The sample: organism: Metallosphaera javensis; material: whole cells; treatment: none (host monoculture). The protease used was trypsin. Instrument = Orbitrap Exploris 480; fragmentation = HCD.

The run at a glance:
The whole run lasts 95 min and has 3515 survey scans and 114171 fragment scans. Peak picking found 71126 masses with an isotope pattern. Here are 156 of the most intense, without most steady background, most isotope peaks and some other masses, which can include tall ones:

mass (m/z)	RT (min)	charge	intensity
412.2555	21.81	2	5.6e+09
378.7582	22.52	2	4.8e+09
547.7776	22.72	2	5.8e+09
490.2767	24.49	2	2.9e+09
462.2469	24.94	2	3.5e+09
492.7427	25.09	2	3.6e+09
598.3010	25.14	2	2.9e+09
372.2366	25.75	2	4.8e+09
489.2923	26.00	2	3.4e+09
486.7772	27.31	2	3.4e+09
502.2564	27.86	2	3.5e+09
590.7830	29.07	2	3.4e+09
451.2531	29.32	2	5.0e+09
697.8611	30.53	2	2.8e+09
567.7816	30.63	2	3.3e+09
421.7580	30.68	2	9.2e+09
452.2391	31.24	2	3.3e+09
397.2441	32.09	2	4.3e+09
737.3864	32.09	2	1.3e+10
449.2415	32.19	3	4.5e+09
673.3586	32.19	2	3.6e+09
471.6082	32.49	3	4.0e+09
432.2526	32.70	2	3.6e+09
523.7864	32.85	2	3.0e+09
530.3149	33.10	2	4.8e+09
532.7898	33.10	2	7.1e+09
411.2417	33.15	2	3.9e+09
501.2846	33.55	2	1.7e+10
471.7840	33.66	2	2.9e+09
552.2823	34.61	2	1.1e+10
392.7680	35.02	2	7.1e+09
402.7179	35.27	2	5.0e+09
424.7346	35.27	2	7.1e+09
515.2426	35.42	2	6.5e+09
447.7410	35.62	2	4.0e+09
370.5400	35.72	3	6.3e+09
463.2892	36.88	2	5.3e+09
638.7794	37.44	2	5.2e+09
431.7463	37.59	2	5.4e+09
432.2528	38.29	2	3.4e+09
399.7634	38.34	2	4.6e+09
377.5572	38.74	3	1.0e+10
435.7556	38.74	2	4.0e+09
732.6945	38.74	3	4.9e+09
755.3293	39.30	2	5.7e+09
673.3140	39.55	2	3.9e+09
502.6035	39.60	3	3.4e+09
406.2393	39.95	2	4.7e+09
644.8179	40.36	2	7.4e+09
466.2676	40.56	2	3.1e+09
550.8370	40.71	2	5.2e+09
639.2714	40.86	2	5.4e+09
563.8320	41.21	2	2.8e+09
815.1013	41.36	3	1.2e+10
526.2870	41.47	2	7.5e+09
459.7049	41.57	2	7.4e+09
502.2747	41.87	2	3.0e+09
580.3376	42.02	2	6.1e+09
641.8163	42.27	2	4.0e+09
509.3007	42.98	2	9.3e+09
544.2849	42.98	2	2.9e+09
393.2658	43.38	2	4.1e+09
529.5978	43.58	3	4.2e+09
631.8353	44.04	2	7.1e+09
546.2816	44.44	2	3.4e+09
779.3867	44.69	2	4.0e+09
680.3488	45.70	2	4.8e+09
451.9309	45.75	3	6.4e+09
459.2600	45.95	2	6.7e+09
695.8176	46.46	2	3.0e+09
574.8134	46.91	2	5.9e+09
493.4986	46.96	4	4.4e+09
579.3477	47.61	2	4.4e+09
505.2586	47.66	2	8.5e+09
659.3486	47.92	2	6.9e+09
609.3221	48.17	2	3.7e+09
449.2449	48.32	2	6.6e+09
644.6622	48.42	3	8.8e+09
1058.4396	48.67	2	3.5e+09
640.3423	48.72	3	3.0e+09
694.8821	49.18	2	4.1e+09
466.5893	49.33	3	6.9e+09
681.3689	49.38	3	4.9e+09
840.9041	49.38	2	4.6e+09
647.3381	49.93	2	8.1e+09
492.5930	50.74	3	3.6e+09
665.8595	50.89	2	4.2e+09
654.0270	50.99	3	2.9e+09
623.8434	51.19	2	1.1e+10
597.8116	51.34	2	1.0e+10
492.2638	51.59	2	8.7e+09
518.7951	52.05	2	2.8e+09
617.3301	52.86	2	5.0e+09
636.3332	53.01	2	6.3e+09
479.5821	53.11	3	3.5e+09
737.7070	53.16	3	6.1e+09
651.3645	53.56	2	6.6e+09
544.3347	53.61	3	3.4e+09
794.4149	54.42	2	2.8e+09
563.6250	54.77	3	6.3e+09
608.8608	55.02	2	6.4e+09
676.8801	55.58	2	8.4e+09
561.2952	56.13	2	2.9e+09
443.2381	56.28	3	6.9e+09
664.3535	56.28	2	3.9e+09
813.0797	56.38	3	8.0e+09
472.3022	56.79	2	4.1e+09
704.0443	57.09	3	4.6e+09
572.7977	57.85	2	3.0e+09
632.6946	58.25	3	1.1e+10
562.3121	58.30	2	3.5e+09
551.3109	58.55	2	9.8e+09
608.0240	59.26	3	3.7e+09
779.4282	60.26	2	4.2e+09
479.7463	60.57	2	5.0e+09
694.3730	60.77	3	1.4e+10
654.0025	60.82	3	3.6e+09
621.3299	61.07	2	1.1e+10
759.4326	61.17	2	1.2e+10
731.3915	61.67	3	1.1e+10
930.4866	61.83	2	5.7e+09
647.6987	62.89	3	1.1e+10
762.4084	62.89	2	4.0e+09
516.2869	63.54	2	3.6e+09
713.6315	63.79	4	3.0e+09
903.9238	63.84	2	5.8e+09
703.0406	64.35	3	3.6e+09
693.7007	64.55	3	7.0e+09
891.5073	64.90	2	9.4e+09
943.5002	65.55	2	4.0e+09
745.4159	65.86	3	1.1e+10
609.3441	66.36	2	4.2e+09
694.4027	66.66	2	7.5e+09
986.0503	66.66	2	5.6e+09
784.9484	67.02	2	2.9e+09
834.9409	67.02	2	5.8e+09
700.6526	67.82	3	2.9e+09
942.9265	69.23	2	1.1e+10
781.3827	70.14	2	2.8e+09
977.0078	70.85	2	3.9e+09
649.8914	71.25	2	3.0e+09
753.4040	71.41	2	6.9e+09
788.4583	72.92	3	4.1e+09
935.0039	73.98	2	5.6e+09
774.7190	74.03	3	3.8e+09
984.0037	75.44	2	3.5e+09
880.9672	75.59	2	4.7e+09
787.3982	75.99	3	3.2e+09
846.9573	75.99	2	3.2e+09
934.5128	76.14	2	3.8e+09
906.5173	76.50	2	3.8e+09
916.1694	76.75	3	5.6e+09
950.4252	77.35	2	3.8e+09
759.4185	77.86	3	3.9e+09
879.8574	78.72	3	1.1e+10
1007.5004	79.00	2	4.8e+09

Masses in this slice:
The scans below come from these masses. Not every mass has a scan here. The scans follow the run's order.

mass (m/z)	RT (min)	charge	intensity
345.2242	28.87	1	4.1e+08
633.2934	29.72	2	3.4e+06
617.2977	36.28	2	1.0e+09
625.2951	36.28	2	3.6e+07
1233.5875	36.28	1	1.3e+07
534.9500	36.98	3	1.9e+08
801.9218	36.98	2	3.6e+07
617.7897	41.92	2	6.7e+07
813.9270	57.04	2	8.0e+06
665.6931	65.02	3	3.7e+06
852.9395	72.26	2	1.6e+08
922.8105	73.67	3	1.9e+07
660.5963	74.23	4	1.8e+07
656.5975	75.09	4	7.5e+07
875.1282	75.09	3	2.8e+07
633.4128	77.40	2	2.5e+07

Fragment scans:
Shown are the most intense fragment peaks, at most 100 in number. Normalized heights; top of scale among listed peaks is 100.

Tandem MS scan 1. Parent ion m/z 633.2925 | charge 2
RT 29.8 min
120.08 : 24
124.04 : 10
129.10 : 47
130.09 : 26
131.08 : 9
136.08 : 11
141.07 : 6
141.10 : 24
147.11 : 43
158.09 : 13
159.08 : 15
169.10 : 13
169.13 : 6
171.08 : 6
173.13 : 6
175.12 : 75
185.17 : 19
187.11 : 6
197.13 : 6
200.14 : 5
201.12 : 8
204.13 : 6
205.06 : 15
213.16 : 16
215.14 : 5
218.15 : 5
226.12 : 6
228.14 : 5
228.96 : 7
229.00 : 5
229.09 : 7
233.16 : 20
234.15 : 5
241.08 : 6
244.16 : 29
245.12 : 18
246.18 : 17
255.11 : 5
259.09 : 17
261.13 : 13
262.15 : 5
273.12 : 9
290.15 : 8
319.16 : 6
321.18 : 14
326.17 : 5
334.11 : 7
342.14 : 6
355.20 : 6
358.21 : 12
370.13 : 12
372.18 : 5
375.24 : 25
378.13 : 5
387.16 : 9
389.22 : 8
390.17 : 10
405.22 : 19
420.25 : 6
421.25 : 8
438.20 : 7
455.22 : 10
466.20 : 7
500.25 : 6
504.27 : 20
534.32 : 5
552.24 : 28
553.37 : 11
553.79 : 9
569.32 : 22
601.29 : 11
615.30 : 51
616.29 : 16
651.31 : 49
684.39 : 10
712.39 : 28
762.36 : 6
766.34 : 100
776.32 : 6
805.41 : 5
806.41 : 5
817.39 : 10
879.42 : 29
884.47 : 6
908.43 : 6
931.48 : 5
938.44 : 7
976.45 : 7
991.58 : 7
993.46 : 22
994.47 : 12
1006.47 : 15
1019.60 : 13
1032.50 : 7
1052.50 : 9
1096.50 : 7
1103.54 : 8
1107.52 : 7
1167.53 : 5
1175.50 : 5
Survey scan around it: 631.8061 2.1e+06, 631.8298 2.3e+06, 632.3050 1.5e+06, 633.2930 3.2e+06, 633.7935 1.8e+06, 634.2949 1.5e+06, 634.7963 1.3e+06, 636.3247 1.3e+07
Fragment assignments:
m/z 131.08: a2
m/z 141.07: b2-18
m/z 158.09: y1-17
m/z 159.08: b2
m/z 175.12: y1
m/z 245.12: a3
m/z 255.11: b3-18
m/z 273.12: b3
m/z 290.15: y2
m/z 370.13: b4-17
m/z 378.13: int(DVM(diox))
m/z 387.16: b4
m/z 389.22: y3
m/z 500.25: b5
m/z 552.24: y4
m/z 651.31: y5
m/z 766.34: y6
m/z 879.42: y7
m/z 976.45: b9
m/z 993.46: y8
m/z 1107.52: y9
Candidates:
* TGNNLDVM(diox)VDR [0.90]

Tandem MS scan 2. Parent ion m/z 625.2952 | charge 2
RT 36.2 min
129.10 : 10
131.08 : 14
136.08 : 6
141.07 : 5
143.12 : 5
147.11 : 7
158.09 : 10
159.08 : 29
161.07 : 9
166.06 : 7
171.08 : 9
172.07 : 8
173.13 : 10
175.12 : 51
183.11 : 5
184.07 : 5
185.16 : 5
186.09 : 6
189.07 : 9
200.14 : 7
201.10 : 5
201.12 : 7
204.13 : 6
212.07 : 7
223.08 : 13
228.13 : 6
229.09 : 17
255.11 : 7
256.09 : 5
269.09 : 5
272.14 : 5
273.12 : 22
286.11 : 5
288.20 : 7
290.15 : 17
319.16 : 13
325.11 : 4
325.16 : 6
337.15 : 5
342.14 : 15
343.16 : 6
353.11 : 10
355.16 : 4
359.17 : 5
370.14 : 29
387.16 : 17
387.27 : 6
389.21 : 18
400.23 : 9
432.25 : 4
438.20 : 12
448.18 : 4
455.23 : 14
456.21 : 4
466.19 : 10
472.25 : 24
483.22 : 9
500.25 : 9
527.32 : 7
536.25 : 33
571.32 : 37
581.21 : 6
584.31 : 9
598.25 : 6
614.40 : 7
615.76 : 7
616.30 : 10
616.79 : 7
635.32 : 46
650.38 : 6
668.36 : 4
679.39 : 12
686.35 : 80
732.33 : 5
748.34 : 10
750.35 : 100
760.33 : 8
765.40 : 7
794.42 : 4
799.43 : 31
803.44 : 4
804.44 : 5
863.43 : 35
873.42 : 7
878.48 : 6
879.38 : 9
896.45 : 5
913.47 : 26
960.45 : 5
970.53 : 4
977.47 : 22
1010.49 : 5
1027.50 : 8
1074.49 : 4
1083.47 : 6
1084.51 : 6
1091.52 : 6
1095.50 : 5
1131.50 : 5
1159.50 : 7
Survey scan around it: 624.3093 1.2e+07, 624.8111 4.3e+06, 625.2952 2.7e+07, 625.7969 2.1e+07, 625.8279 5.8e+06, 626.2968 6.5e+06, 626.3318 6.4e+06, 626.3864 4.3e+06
Relative to scan 1, this peptide measures about 15.99 Da lighter. The peaks in common include that scan's b2, b3, b4, b5, y1, y2 and y3. Moved by the same mass: scan 1's b9 to 960.45, y4 to 536.25, y5 to 635.32, y6 to 750.35, y7 to 863.43.
Fragment assignments:
m/z 131.08: a2
m/z 141.07: b2-18
m/z 158.09: y1-17
m/z 159.08: b2
m/z 172.07: int(GN)
m/z 175.12: y1
m/z 200.14: int(NL-28)
m/z 201.10: int(NN-28)
m/z 228.13: int(NL)
m/z 229.09: int(NN)
m/z 255.11: b3-18
m/z 256.09: b3-17
m/z 272.14: y2-18
m/z 273.12: b3
m/z 286.11: int(GNN)
m/z 290.15: y2
m/z 343.16: int(NLD)
m/z 359.17: a4
m/z 370.14: b4-17
m/z 387.16: b4
m/z 389.21: y3
m/z 472.25: a5
m/z 483.22: b5-17
m/z 500.25: b5
m/z 536.25: y4
m/z 571.32: y5-64
m/z 598.25: b6-17
m/z 616.30: precursor-18^2
m/z 616.79: precursor-17^2
m/z 635.32: y5
m/z 686.35: y6-64
m/z 732.33: y6-18
m/z 750.35: y6
m/z 799.43: y7-64
m/z 863.43: y7
m/z 896.45: b9-64
m/z 913.47: y8-64
m/z 960.45: b9
m/z 977.47: y8
m/z 1074.49: y9-17
m/z 1091.52: y9
m/z 1131.50: y10-17
Candidates:
* TGNNLDVM(ox)VDR [0.99]

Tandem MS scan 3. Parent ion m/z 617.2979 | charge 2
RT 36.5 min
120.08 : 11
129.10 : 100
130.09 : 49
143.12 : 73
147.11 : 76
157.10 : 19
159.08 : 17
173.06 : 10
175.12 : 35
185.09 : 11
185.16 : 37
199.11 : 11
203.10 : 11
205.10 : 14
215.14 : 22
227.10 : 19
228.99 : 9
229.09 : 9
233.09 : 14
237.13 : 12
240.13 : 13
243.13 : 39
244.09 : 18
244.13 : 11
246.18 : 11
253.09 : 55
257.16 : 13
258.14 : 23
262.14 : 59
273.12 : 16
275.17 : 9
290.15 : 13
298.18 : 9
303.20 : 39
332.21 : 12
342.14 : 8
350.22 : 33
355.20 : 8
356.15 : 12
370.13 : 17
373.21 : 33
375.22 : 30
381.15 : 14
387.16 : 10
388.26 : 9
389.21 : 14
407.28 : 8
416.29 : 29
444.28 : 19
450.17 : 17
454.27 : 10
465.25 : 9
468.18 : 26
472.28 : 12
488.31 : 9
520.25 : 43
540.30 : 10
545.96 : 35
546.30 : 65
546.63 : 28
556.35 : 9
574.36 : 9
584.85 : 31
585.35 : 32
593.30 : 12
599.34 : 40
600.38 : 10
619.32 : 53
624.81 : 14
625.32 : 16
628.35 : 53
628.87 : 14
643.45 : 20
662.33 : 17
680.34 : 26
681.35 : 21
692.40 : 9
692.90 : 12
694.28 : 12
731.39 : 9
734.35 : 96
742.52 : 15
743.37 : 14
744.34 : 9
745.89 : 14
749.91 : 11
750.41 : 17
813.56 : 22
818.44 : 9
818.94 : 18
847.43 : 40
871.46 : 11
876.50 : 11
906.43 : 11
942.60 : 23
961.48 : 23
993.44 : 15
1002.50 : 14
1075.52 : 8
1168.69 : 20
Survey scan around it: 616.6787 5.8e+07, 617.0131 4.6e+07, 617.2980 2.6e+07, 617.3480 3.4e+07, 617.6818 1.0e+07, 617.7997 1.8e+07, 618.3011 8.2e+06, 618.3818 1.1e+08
Relative to scan 2, the neutral mass is about 15.99 Da lighter. The peaks in common include that scan's b2, b3, b4, y1, y2 and y3. Moved by the same mass: that scan's y4 to 520.25, y5 to 619.32, y6 to 734.35, y7 to 847.43, y8 to 961.48.
Fragment assignments:
m/z 159.08: b2
m/z 175.12: y1
m/z 273.12: b3
m/z 290.15: y2
m/z 370.13: b4-17
m/z 387.16: b4
m/z 389.21: y3
m/z 520.25: y4
m/z 619.32: y5
m/z 734.35: y6
m/z 847.43: y7
m/z 961.48: y8
m/z 1075.52: y9
Candidates:
* TGNNLDVMVDR [0.99]

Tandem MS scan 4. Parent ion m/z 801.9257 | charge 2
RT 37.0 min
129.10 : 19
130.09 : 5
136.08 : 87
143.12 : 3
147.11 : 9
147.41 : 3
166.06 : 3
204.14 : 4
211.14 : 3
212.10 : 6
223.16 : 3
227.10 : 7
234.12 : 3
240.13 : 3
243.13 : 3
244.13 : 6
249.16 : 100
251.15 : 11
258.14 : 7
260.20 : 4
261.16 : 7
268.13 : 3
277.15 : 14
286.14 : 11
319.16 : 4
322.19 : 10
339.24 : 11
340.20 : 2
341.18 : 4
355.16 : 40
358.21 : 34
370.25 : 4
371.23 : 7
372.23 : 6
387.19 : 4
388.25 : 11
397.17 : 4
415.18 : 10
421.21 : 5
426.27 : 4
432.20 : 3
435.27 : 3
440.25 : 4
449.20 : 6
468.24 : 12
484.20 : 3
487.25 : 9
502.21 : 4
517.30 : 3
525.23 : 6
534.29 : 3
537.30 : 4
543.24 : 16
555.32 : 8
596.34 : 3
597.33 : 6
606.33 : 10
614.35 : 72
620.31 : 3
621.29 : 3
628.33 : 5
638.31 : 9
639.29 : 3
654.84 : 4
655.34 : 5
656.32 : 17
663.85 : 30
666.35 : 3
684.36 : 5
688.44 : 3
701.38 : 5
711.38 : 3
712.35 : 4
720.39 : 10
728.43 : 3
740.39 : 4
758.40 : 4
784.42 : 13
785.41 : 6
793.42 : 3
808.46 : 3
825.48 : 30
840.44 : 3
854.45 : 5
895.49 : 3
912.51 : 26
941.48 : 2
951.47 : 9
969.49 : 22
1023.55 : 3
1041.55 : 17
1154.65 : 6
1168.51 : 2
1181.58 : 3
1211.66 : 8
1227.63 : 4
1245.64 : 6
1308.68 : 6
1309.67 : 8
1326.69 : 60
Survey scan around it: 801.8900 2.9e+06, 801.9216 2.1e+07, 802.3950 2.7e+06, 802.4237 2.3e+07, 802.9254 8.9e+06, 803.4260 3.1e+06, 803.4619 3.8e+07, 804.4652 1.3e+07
Fragment assignments:
m/z 129.10: y1-18
m/z 130.09: y1-17
m/z 136.08: imm Y
m/z 147.11: y1
m/z 211.14: int(PL)
m/z 212.10: int(PN)
m/z 227.10: int(EP)
m/z 240.13: int(KE-18)
m/z 243.13: int(LE)
m/z 244.13: y2-17
m/z 249.16: a2
m/z 258.14: int(KE)
m/z 261.16: y2
m/z 277.15: b2
m/z 286.14: int(IDG)
m/z 339.24: int(PLK)
m/z 340.20: y3-18
m/z 341.18: y3-17
m/z 358.21: y3
m/z 387.19: int(GLES)
m/z 415.18: int(DGLE)
m/z 421.21: a4
m/z 426.27: int(SPLK)
m/z 449.20: b4
m/z 487.25: y4
m/z 606.33: y11^2
m/z 654.84: y12-18^2
m/z 655.34: y12-17^2
m/z 663.85: y12^2
m/z 711.38: y13-18^2
m/z 720.39: y13^2
m/z 728.43: y6
m/z 808.46: y7-17
m/z 825.48: y7
m/z 895.49: y8-17
m/z 912.51: y8
m/z 1023.55: y9-18
m/z 1041.55: y9
m/z 1154.65: y10
m/z 1211.66: y11
m/z 1227.63: b11-18
m/z 1245.64: b11
m/z 1308.68: y12-18
m/z 1309.67: y12-17
m/z 1326.69: y12
Candidates:
* YIDGLESPLKEPNK [0.99]
Further peaks fit a co-eluting peptide: LHALYWDNM(ox)APAGK [z=2] - y2 204.14, b2 251.15, b3 322.19, b4 435.27, b6 784.42, y10 1168.51

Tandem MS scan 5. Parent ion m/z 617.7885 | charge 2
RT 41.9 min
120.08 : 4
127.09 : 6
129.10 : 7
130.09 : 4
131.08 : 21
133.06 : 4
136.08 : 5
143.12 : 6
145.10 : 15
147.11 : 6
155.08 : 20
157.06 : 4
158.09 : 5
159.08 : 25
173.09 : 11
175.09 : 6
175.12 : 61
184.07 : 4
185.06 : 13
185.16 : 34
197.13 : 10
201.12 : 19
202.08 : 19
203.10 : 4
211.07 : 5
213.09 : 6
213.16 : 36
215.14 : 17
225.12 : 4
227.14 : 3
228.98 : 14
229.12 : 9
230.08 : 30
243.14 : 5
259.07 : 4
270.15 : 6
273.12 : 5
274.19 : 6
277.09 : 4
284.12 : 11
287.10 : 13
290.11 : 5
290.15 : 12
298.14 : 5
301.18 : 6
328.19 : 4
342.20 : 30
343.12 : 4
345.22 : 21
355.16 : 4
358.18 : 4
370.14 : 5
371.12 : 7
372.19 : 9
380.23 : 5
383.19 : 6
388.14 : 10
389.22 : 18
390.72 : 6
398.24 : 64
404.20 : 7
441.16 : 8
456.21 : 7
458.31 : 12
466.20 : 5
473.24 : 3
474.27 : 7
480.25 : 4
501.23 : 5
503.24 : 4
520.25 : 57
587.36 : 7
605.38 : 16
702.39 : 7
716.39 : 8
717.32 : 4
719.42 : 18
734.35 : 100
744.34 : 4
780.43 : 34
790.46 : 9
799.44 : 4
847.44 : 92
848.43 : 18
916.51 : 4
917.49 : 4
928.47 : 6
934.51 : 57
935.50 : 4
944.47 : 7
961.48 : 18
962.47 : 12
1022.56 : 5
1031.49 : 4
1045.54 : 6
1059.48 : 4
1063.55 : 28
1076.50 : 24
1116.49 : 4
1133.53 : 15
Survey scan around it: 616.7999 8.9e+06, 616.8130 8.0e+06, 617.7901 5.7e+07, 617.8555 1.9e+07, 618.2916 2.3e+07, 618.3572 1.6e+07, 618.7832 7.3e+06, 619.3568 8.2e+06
Relative to scan 3, this peptide measures about 0.98 Da heavier. Shared peaks include that scan's b2, y1, y2, y3, y4, y6, y7 and y8. Moved by the same mass: that scan's b4 to 388.14, y9 to 1076.50.
Fragment assignments:
m/z 131.08: a2
m/z 158.09: y1-17
m/z 159.08: b2
m/z 175.12: y1
m/z 273.12: y2-17
m/z 287.10: int(GN(deam)N)
m/z 290.15: y2
m/z 370.14: b4-18
m/z 371.12: b4-17
m/z 372.19: y3-17
m/z 388.14: b4
m/z 389.22: y3
m/z 501.23: b5
m/z 503.24: y4-17
m/z 520.25: y4
m/z 717.32: y6-17
m/z 734.35: y6
m/z 847.44: y7
m/z 961.48: y8
m/z 1059.48: y9-17
m/z 1076.50: y9
m/z 1116.49: y10-17
m/z 1133.53: y10
Candidates:
* TGN(deam)NLDVMVDR [0.50]
* TGNN(deam)LDVMVDR [0.45]

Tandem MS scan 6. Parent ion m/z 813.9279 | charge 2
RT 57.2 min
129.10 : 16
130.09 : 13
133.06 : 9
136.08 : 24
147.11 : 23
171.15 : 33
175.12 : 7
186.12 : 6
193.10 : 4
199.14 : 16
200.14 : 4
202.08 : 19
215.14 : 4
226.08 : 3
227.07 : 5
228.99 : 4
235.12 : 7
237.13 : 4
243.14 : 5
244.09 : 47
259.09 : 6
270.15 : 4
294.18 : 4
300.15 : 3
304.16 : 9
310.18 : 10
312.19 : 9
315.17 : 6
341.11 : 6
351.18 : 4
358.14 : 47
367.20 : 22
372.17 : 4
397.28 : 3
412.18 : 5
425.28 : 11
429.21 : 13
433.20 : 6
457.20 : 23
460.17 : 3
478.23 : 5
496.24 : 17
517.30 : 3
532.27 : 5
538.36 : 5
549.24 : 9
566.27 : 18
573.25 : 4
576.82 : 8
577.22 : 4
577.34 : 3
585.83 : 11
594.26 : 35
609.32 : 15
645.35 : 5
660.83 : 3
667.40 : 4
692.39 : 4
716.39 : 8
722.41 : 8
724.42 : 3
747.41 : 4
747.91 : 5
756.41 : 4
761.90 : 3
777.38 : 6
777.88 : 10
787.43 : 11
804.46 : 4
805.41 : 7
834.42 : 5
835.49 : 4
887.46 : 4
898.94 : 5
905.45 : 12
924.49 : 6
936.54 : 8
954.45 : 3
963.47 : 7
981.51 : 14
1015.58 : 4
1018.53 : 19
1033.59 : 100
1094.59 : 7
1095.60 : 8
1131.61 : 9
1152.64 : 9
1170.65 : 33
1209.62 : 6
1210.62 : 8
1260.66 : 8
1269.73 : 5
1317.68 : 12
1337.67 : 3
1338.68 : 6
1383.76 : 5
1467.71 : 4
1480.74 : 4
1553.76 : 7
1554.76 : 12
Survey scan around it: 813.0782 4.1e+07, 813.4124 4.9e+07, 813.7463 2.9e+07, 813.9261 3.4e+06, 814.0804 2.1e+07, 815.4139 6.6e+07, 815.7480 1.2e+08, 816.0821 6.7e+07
Fragment assignments:
m/z 129.10: y1-18
m/z 130.09: y1-17
m/z 136.08: imm Y
m/z 147.11: y1
m/z 215.14: int(TI)
m/z 226.08: b2-18
m/z 227.07: b2-17
m/z 235.12: int(HP)
m/z 237.13: int(VH)
m/z 244.09: b2
m/z 294.18: int(PTI-18)
m/z 300.15: int(IEG)
m/z 310.18: y2
m/z 312.19: int(PTI)
m/z 341.11: b3-17
m/z 351.18: int(NVH)
m/z 358.14: b3
m/z 367.20: y3
m/z 425.28: int(PTII)
m/z 429.21: a4
m/z 457.20: b4
m/z 478.23: y4-18
m/z 496.24: y4
m/z 517.30: y9^2
m/z 538.36: int(PTIII)
m/z 566.27: a5
m/z 576.82: y10-18^2
m/z 585.83: y10^2
m/z 594.26: b5
m/z 609.32: y5
m/z 667.40: int(PTIIIE)
m/z 692.39: y12^2
m/z 722.41: y6
m/z 747.41: y13-18^2
m/z 747.91: y13-17^2
m/z 756.41: y13^2
m/z 805.41: precursor-17^2
m/z 835.49: y7
m/z 905.45: b8
m/z 936.54: y8
m/z 1015.58: y9-18
m/z 1018.53: b9
m/z 1033.59: y9
m/z 1131.61: b10
m/z 1152.64: y10-18
m/z 1170.65: y10
m/z 1260.66: b11
m/z 1269.73: y11
m/z 1317.68: b12
m/z 1383.76: y12
m/z 1480.74: b13
Candidates:
* DQNVHPTIIIEGYK [0.99]

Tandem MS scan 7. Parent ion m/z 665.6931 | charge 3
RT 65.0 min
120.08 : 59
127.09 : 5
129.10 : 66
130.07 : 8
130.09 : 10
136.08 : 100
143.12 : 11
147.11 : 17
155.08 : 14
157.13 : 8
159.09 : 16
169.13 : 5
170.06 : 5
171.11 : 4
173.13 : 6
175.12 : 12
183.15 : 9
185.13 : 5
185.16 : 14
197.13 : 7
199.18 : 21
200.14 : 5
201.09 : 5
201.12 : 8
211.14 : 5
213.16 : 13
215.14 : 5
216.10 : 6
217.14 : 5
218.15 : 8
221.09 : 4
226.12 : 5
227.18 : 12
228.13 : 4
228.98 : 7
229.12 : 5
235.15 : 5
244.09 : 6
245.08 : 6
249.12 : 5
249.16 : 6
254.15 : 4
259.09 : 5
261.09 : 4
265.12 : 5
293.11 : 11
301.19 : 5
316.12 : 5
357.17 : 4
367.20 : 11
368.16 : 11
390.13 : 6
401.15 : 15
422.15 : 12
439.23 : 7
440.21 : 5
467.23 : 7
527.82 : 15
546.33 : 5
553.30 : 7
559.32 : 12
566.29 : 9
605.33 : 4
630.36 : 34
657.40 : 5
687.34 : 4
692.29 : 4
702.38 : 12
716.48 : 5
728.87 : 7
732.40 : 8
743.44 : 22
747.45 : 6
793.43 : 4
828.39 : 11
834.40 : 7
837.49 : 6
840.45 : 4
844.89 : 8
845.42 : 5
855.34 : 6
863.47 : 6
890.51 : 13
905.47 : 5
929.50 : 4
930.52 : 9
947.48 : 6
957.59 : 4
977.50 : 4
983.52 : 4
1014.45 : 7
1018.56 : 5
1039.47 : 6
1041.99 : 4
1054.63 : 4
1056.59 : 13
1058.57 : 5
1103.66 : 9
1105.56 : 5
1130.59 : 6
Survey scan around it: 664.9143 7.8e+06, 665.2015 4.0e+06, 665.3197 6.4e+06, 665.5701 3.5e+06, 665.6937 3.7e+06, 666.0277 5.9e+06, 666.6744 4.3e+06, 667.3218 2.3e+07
Fragment assignments:
m/z 120.08: imm F
m/z 175.12: y1
m/z 559.32: y5
m/z 566.29: b5
m/z 630.36: y6
m/z 743.44: y7
m/z 863.47: b8
m/z 890.51: y8
m/z 977.50: b9
m/z 1018.56: y9
m/z 1105.56: b10
Candidates:
* VDLHTPSLNQFIAAEAIR [0.90]

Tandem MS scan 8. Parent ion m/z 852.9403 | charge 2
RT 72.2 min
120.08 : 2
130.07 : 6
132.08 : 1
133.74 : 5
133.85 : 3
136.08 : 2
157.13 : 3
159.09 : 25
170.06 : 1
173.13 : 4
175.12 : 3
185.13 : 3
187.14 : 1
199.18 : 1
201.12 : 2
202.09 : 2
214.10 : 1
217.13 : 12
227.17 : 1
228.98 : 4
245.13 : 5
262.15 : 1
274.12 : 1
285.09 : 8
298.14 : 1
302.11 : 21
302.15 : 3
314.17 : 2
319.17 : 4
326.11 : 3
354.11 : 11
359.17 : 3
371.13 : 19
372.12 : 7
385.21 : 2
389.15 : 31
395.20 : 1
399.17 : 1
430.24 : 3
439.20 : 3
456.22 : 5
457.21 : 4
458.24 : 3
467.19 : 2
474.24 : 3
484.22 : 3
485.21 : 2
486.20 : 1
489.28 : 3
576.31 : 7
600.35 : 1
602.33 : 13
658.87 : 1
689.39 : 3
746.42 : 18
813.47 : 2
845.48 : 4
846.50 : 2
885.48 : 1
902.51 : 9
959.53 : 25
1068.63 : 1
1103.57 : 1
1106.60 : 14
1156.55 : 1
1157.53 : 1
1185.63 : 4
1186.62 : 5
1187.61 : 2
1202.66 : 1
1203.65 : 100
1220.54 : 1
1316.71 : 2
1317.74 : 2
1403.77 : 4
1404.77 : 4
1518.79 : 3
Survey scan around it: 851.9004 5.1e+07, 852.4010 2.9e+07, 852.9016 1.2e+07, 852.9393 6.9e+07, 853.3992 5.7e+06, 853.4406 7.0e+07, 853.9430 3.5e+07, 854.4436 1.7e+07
Fragment assignments:
m/z 120.08: imm F
m/z 159.09: imm W
m/z 173.13: int(SL-28)
m/z 175.12: y1
m/z 201.12: int(SL)
m/z 217.13: int(PF-28)
m/z 245.13: int(PF)
m/z 262.15: y2
m/z 274.12: a2
m/z 302.11: b2
m/z 302.15: int(PFG)
m/z 319.17: y3
m/z 359.17: int(PFGG)
m/z 371.13: b3-18
m/z 389.15: b3
m/z 458.24: int(PFGGV)
m/z 484.22: b4-18
m/z 489.28: y5
m/z 576.31: y6
m/z 602.33: y13^2
m/z 658.87: y14^2
m/z 689.39: y7
m/z 746.42: y8
m/z 845.48: y9
m/z 885.48: y10-17
m/z 902.51: y10
m/z 959.53: y11
m/z 1106.60: y12
m/z 1185.63: y13-18
m/z 1186.62: y13-17
m/z 1203.65: y13
m/z 1403.77: y15
m/z 1404.77: y15 iso1
m/z 1518.79: y16
Candidates:
* WDSLPFGGVGLSGIGSR [0.99]

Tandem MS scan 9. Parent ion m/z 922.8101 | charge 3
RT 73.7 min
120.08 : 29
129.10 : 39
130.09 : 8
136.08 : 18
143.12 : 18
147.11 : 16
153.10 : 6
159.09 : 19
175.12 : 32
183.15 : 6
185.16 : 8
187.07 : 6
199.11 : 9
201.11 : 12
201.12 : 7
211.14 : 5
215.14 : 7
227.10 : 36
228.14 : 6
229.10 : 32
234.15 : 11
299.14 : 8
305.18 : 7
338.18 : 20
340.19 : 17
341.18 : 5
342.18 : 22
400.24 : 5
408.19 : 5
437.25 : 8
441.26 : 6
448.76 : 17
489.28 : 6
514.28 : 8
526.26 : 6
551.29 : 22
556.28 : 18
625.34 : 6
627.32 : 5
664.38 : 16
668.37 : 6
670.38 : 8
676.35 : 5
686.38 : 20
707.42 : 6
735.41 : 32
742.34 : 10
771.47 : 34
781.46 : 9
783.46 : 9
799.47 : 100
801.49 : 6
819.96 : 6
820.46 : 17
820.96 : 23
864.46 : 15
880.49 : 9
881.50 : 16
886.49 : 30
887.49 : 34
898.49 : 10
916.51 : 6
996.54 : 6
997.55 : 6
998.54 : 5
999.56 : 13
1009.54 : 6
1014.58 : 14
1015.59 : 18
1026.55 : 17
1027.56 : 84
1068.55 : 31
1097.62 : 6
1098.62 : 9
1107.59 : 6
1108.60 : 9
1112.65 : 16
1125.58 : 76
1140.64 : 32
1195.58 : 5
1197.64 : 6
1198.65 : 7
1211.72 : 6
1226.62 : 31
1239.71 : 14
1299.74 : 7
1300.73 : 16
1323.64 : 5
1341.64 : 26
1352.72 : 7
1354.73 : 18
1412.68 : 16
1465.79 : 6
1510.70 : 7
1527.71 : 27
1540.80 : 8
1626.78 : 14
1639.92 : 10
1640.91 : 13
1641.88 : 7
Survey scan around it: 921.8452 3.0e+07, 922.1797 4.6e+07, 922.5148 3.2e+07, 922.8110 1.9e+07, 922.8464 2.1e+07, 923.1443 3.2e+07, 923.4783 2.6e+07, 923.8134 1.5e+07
Fragment assignments:
m/z 120.08: imm F
m/z 136.08: imm Y
m/z 175.12: y1
m/z 183.15: int(IP-28)
m/z 201.11: int(PM-28)
m/z 201.12: int(VT)
m/z 211.14: int(IP)
m/z 228.14: int(IN)
m/z 229.10: int(PM)
m/z 338.18: y2
m/z 342.18: int(IPM)
m/z 400.24: b7^2
m/z 437.25: y3
m/z 448.76: b8^2
m/z 514.28: b9^2
m/z 526.26: y9-17^2
m/z 551.29: y4
m/z 556.28: int(PMIVD)
m/z 664.38: y5
m/z 668.37: b6-18
m/z 686.38: b6
m/z 735.41: y6
m/z 771.47: a7
m/z 781.46: b7-18
m/z 799.47: b7
m/z 864.46: y7
m/z 999.56: a9
m/z 1009.54: b9-18
m/z 1027.56: b9
m/z 1068.55: y9
m/z 1112.65: a10
m/z 1140.64: b10
m/z 1211.72: a11
m/z 1226.62: y11
m/z 1239.71: b11
m/z 1323.64: y12-18
m/z 1341.64: y12
m/z 1354.73: b12
m/z 1412.68: y13
m/z 1527.71: y14
m/z 1540.80: b14
m/z 1626.78: y15
Candidates:
* IREVTSIPMIVDADTGFGEAINVYR [0.99]
Further peaks fit a co-eluting peptide: EGEKILIDAGVPEIWVKPLLEEASK [z=3] - y1 147.11, b2 187.07, y2 234.15, y3 305.18, b6 670.38, y6 676.35, b7 783.46, y8 886.49, b8 898.49, y9 1014.58, b10 1026.55, y11 1299.74

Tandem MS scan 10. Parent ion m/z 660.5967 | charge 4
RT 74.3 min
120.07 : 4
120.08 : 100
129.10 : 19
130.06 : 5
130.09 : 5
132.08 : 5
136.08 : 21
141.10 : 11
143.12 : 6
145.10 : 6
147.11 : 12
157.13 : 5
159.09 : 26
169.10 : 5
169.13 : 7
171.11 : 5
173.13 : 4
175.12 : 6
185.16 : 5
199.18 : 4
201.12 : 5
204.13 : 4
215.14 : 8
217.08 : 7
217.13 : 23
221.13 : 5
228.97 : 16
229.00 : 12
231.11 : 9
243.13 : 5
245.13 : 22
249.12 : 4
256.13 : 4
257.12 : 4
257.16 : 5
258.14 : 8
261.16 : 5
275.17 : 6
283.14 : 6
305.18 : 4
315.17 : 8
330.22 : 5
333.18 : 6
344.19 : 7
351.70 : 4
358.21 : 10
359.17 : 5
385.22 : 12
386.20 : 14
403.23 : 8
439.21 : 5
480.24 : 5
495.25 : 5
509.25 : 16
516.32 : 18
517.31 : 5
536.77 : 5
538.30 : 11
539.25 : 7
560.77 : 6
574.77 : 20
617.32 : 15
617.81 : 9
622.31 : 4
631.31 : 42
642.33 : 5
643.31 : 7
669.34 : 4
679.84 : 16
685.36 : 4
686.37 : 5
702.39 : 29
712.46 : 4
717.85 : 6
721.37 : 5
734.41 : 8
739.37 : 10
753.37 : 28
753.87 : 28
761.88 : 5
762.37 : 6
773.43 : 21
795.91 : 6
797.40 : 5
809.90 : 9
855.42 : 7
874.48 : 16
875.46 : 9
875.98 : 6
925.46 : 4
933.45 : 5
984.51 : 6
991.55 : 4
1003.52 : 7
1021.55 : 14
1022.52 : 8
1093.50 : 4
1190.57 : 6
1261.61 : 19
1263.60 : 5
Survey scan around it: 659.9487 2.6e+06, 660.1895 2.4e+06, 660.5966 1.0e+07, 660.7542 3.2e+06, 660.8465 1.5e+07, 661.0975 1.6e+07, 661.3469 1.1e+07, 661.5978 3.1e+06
Fragment assignments:
m/z 120.08: imm F
m/z 129.10: y1-18
m/z 130.09: y1-17
m/z 141.10: a2
m/z 143.12: int(LG-28)
m/z 147.11: y1
m/z 159.09: imm W
m/z 169.10: b2
m/z 171.11: int(LG)
m/z 173.13: int(SL-28)
m/z 201.12: int(SL)
m/z 217.13: int(PF-28)
m/z 221.13: int(FT-28)
m/z 231.11: int(FT-18)
m/z 245.13: int(PF)
m/z 249.12: int(FT)
m/z 256.13: b3
m/z 257.12: int(QQ)
m/z 257.16: y2-18
m/z 258.14: y2-17
m/z 261.16: int(FI)
m/z 275.17: y2
m/z 351.70: y5^2
m/z 358.21: int(IPF)
m/z 385.22: y3-18
m/z 386.20: y3-17
m/z 403.23: y3
m/z 439.21: int(IGHM)
m/z 509.25: b10^2
m/z 516.32: y4
m/z 574.77: b11^2
m/z 622.31: b12-18^2
m/z 631.31: b12^2
m/z 679.84: b13^2
m/z 685.36: y5-17
m/z 702.39: y5
m/z 753.37: b14^2
m/z 753.87: b14^2 iso1
m/z 773.43: y6
m/z 809.90: b15^2
m/z 874.48: y7
m/z 1003.52: y8-18
m/z 1021.55: y8
m/z 1261.61: b12
Candidates:
* APSLGM(ox)HIGHMIPFIFTAWLQQK [0.90]
* APSLGMHIGHM(ox)IPFIFTAWLQQK [0.05]

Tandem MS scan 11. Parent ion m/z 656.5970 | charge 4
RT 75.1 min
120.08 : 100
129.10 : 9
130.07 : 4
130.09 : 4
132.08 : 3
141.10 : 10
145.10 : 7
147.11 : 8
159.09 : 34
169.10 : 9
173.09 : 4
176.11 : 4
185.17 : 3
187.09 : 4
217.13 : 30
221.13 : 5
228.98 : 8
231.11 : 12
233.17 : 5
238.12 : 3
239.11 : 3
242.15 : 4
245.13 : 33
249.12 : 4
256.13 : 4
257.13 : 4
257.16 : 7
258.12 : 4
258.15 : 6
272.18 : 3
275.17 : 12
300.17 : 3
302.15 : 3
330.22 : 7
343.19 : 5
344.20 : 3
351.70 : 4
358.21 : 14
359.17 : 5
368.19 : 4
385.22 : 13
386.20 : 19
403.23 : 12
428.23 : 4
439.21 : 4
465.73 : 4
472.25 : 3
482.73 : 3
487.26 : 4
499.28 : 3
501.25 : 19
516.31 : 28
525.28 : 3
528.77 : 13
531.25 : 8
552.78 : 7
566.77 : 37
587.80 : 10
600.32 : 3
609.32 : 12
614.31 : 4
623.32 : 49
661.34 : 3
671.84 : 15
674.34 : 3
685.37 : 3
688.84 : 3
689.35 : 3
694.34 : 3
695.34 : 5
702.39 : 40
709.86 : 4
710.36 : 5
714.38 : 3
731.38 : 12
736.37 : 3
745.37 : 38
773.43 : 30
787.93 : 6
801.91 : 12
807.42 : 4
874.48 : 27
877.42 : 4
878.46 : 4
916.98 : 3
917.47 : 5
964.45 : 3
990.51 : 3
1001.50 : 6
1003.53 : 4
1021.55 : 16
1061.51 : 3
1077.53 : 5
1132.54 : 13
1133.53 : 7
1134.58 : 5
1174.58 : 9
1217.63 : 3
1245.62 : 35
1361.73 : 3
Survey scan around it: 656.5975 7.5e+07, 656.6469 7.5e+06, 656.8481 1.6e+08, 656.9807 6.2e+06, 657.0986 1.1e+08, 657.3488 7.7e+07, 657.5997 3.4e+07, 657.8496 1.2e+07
Against scan 10, the neutral mass is about 16.00 Da lighter. Recurring here: that scan's y2, y3, y4, y5, y5^2, y6, y7 and y8. Shifted by that mass, divided by the ion's charge: that scan's b10^2 to 501.25, b11^2 to 566.77, b12 to 1245.62, b12^2 to 623.32, b13^2 to 671.84.
Fragment assignments:
m/z 120.08: imm F
m/z 129.10: y1-18
m/z 130.09: y1-17
m/z 141.10: a2
m/z 145.10: int(TA-28)
m/z 147.11: y1
m/z 159.09: imm W
m/z 169.10: b2
m/z 173.09: int(TA)
m/z 217.13: int(PF-28)
m/z 221.13: int(FT-28)
m/z 231.11: int(FT-18)
m/z 238.12: b3-18
m/z 242.15: int(LQ)
m/z 245.13: int(PF)
m/z 249.12: int(FT)
m/z 256.13: b3
m/z 257.13: int(QQ)
m/z 257.16: y2-18
m/z 272.18: int(WL-28)
m/z 275.17: y2
m/z 300.17: int(WL)
m/z 302.15: int(LGM)
m/z 343.19: y5-17^2
m/z 351.70: y5^2
m/z 358.21: int(IPF)
m/z 385.22: y3-18
m/z 386.20: y3-17
m/z 403.23: y3
m/z 428.23: int(WLQ)
m/z 439.21: int(LGMH)
m/z 472.25: int(TAWL)
m/z 499.28: y4-17
m/z 501.25: b10^2
m/z 516.31: y4
m/z 566.77: b11^2
m/z 614.31: b12-18^2
m/z 623.32: b12^2
m/z 671.84: b13^2
m/z 685.37: y5-17
m/z 694.34: b7
m/z 702.39: y5
m/z 736.37: b14-18^2
m/z 745.37: b14^2
m/z 773.43: y6
m/z 801.91: b15^2
m/z 807.42: b8
m/z 874.48: y7
m/z 916.98: b17-18^2
m/z 1001.50: b10
m/z 1003.53: y8-18
m/z 1021.55: y8
m/z 1132.54: b11
m/z 1217.63: a12
m/z 1245.62: b12
m/z 1361.73: y11-17
Candidates:
* APSLGMHIGHMIPFIFTAWLQQK [0.99]

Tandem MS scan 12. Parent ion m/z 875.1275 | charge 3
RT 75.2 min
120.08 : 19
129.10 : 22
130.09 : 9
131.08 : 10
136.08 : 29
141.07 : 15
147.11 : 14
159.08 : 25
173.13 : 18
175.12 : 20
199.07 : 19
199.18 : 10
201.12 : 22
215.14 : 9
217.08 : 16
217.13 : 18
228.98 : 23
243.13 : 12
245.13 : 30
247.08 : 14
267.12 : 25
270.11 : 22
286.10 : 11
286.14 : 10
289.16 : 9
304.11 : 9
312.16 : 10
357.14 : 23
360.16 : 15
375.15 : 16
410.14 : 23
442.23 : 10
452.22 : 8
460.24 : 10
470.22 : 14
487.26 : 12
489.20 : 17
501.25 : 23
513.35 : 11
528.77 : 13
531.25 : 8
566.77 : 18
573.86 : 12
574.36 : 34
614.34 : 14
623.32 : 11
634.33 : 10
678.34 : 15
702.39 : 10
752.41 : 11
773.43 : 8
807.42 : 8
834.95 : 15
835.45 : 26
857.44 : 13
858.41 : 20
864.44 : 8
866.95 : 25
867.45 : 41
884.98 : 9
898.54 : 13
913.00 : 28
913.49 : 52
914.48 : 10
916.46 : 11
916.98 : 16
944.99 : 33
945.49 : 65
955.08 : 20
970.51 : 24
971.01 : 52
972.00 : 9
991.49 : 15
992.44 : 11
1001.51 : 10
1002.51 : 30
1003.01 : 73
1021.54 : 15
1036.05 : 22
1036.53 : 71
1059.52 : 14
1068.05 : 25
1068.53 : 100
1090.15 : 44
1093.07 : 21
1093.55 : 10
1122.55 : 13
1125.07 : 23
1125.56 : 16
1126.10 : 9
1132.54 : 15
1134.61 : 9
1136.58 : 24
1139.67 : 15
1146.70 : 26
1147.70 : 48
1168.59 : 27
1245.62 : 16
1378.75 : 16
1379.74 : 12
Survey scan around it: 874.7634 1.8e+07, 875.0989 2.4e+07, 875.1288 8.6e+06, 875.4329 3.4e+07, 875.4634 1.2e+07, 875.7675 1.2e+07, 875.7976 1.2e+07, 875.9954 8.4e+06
The same neutral mass as scan 11, at another charge and at about the same time. The peaks in common include scan 11's b11, b11^2, b12, b12^2, y1, y5, y6 and y8.
Fragment assignments:
m/z 120.08: imm F
m/z 129.10: y1-18
m/z 130.09: y1-17
m/z 147.11: y1
m/z 501.25: b10^2
m/z 566.77: b11^2
m/z 623.32: b12^2
m/z 702.39: y5
m/z 773.43: y6
m/z 807.42: b8
m/z 864.44: b9
m/z 916.98: b17-18^2
m/z 1001.51: b10
m/z 1021.54: y8
m/z 1132.54: b11
m/z 1245.62: b12
m/z 1378.75: y11
Candidates:
* APSLGMHIGHMIPFIFTAWLQQK [0.85]
* something unlisted [0.15]

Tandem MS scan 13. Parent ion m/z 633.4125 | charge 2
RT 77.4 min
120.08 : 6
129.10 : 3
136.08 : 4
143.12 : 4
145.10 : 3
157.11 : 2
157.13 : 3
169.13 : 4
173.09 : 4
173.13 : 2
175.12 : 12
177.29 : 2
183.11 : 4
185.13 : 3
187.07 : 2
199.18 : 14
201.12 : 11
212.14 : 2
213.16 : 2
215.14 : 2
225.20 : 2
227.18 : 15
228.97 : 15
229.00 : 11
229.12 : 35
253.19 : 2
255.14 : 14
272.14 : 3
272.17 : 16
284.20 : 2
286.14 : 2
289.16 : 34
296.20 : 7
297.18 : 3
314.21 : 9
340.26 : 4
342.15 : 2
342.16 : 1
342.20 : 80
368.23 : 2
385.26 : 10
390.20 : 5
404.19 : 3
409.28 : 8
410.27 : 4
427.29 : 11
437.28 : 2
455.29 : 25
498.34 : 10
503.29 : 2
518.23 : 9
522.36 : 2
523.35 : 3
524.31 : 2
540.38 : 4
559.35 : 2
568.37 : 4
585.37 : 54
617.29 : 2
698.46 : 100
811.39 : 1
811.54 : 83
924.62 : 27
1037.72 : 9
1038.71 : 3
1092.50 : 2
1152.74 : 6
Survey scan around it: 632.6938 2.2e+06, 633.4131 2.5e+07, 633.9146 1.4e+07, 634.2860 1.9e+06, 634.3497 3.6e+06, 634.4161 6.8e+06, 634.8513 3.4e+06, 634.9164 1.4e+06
Fragment assignments:
m/z 129.10: y1-18
m/z 199.18: a2
m/z 201.12: int(IS(fo)-28)
m/z 213.16: int(LV)
m/z 227.18: b2
m/z 229.12: int(IS(fo))
m/z 314.21: a3
m/z 342.20: b3
m/z 427.29: a4
m/z 437.28: b4-18
m/z 455.29: b4
m/z 540.38: a5
m/z 568.37: b5
m/z 698.46: y6
m/z 811.54: y7
m/z 924.62: y8
m/z 1152.74: y10
Candidates:
* LIS(fo)LLVKLNPK [0.85]
* something unlisted [0.15]

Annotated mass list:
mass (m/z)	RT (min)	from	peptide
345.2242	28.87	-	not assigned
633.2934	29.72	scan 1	TGNNLDVM(diox)VDR
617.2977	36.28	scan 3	TGNNLDVMVDR
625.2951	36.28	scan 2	TGNNLDVM(ox)VDR
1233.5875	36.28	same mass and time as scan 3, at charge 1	TGNNLDVMVDR
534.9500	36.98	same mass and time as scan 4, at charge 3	YIDGLESPLKEPNK
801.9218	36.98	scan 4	YIDGLESPLKEPNK
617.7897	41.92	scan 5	TGN(deam)NLDVMVDR (site uncertain)
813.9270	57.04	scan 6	DQNVHPTIIIEGYK
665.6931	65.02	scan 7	VDLHTPSLNQFIAAEAIR
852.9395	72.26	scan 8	WDSLPFGGVGLSGIGSR
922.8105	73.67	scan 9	IREVTSIPMIVDADTGFGEAINVYR
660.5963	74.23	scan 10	APSLGM(ox)HIGHMIPFIFTAWLQQK (site uncertain)
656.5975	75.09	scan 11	APSLGMHIGHMIPFIFTAWLQQK
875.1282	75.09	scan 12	APSLGMHIGHMIPFIFTAWLQQK
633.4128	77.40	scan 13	LIS(fo)LLVKLNPK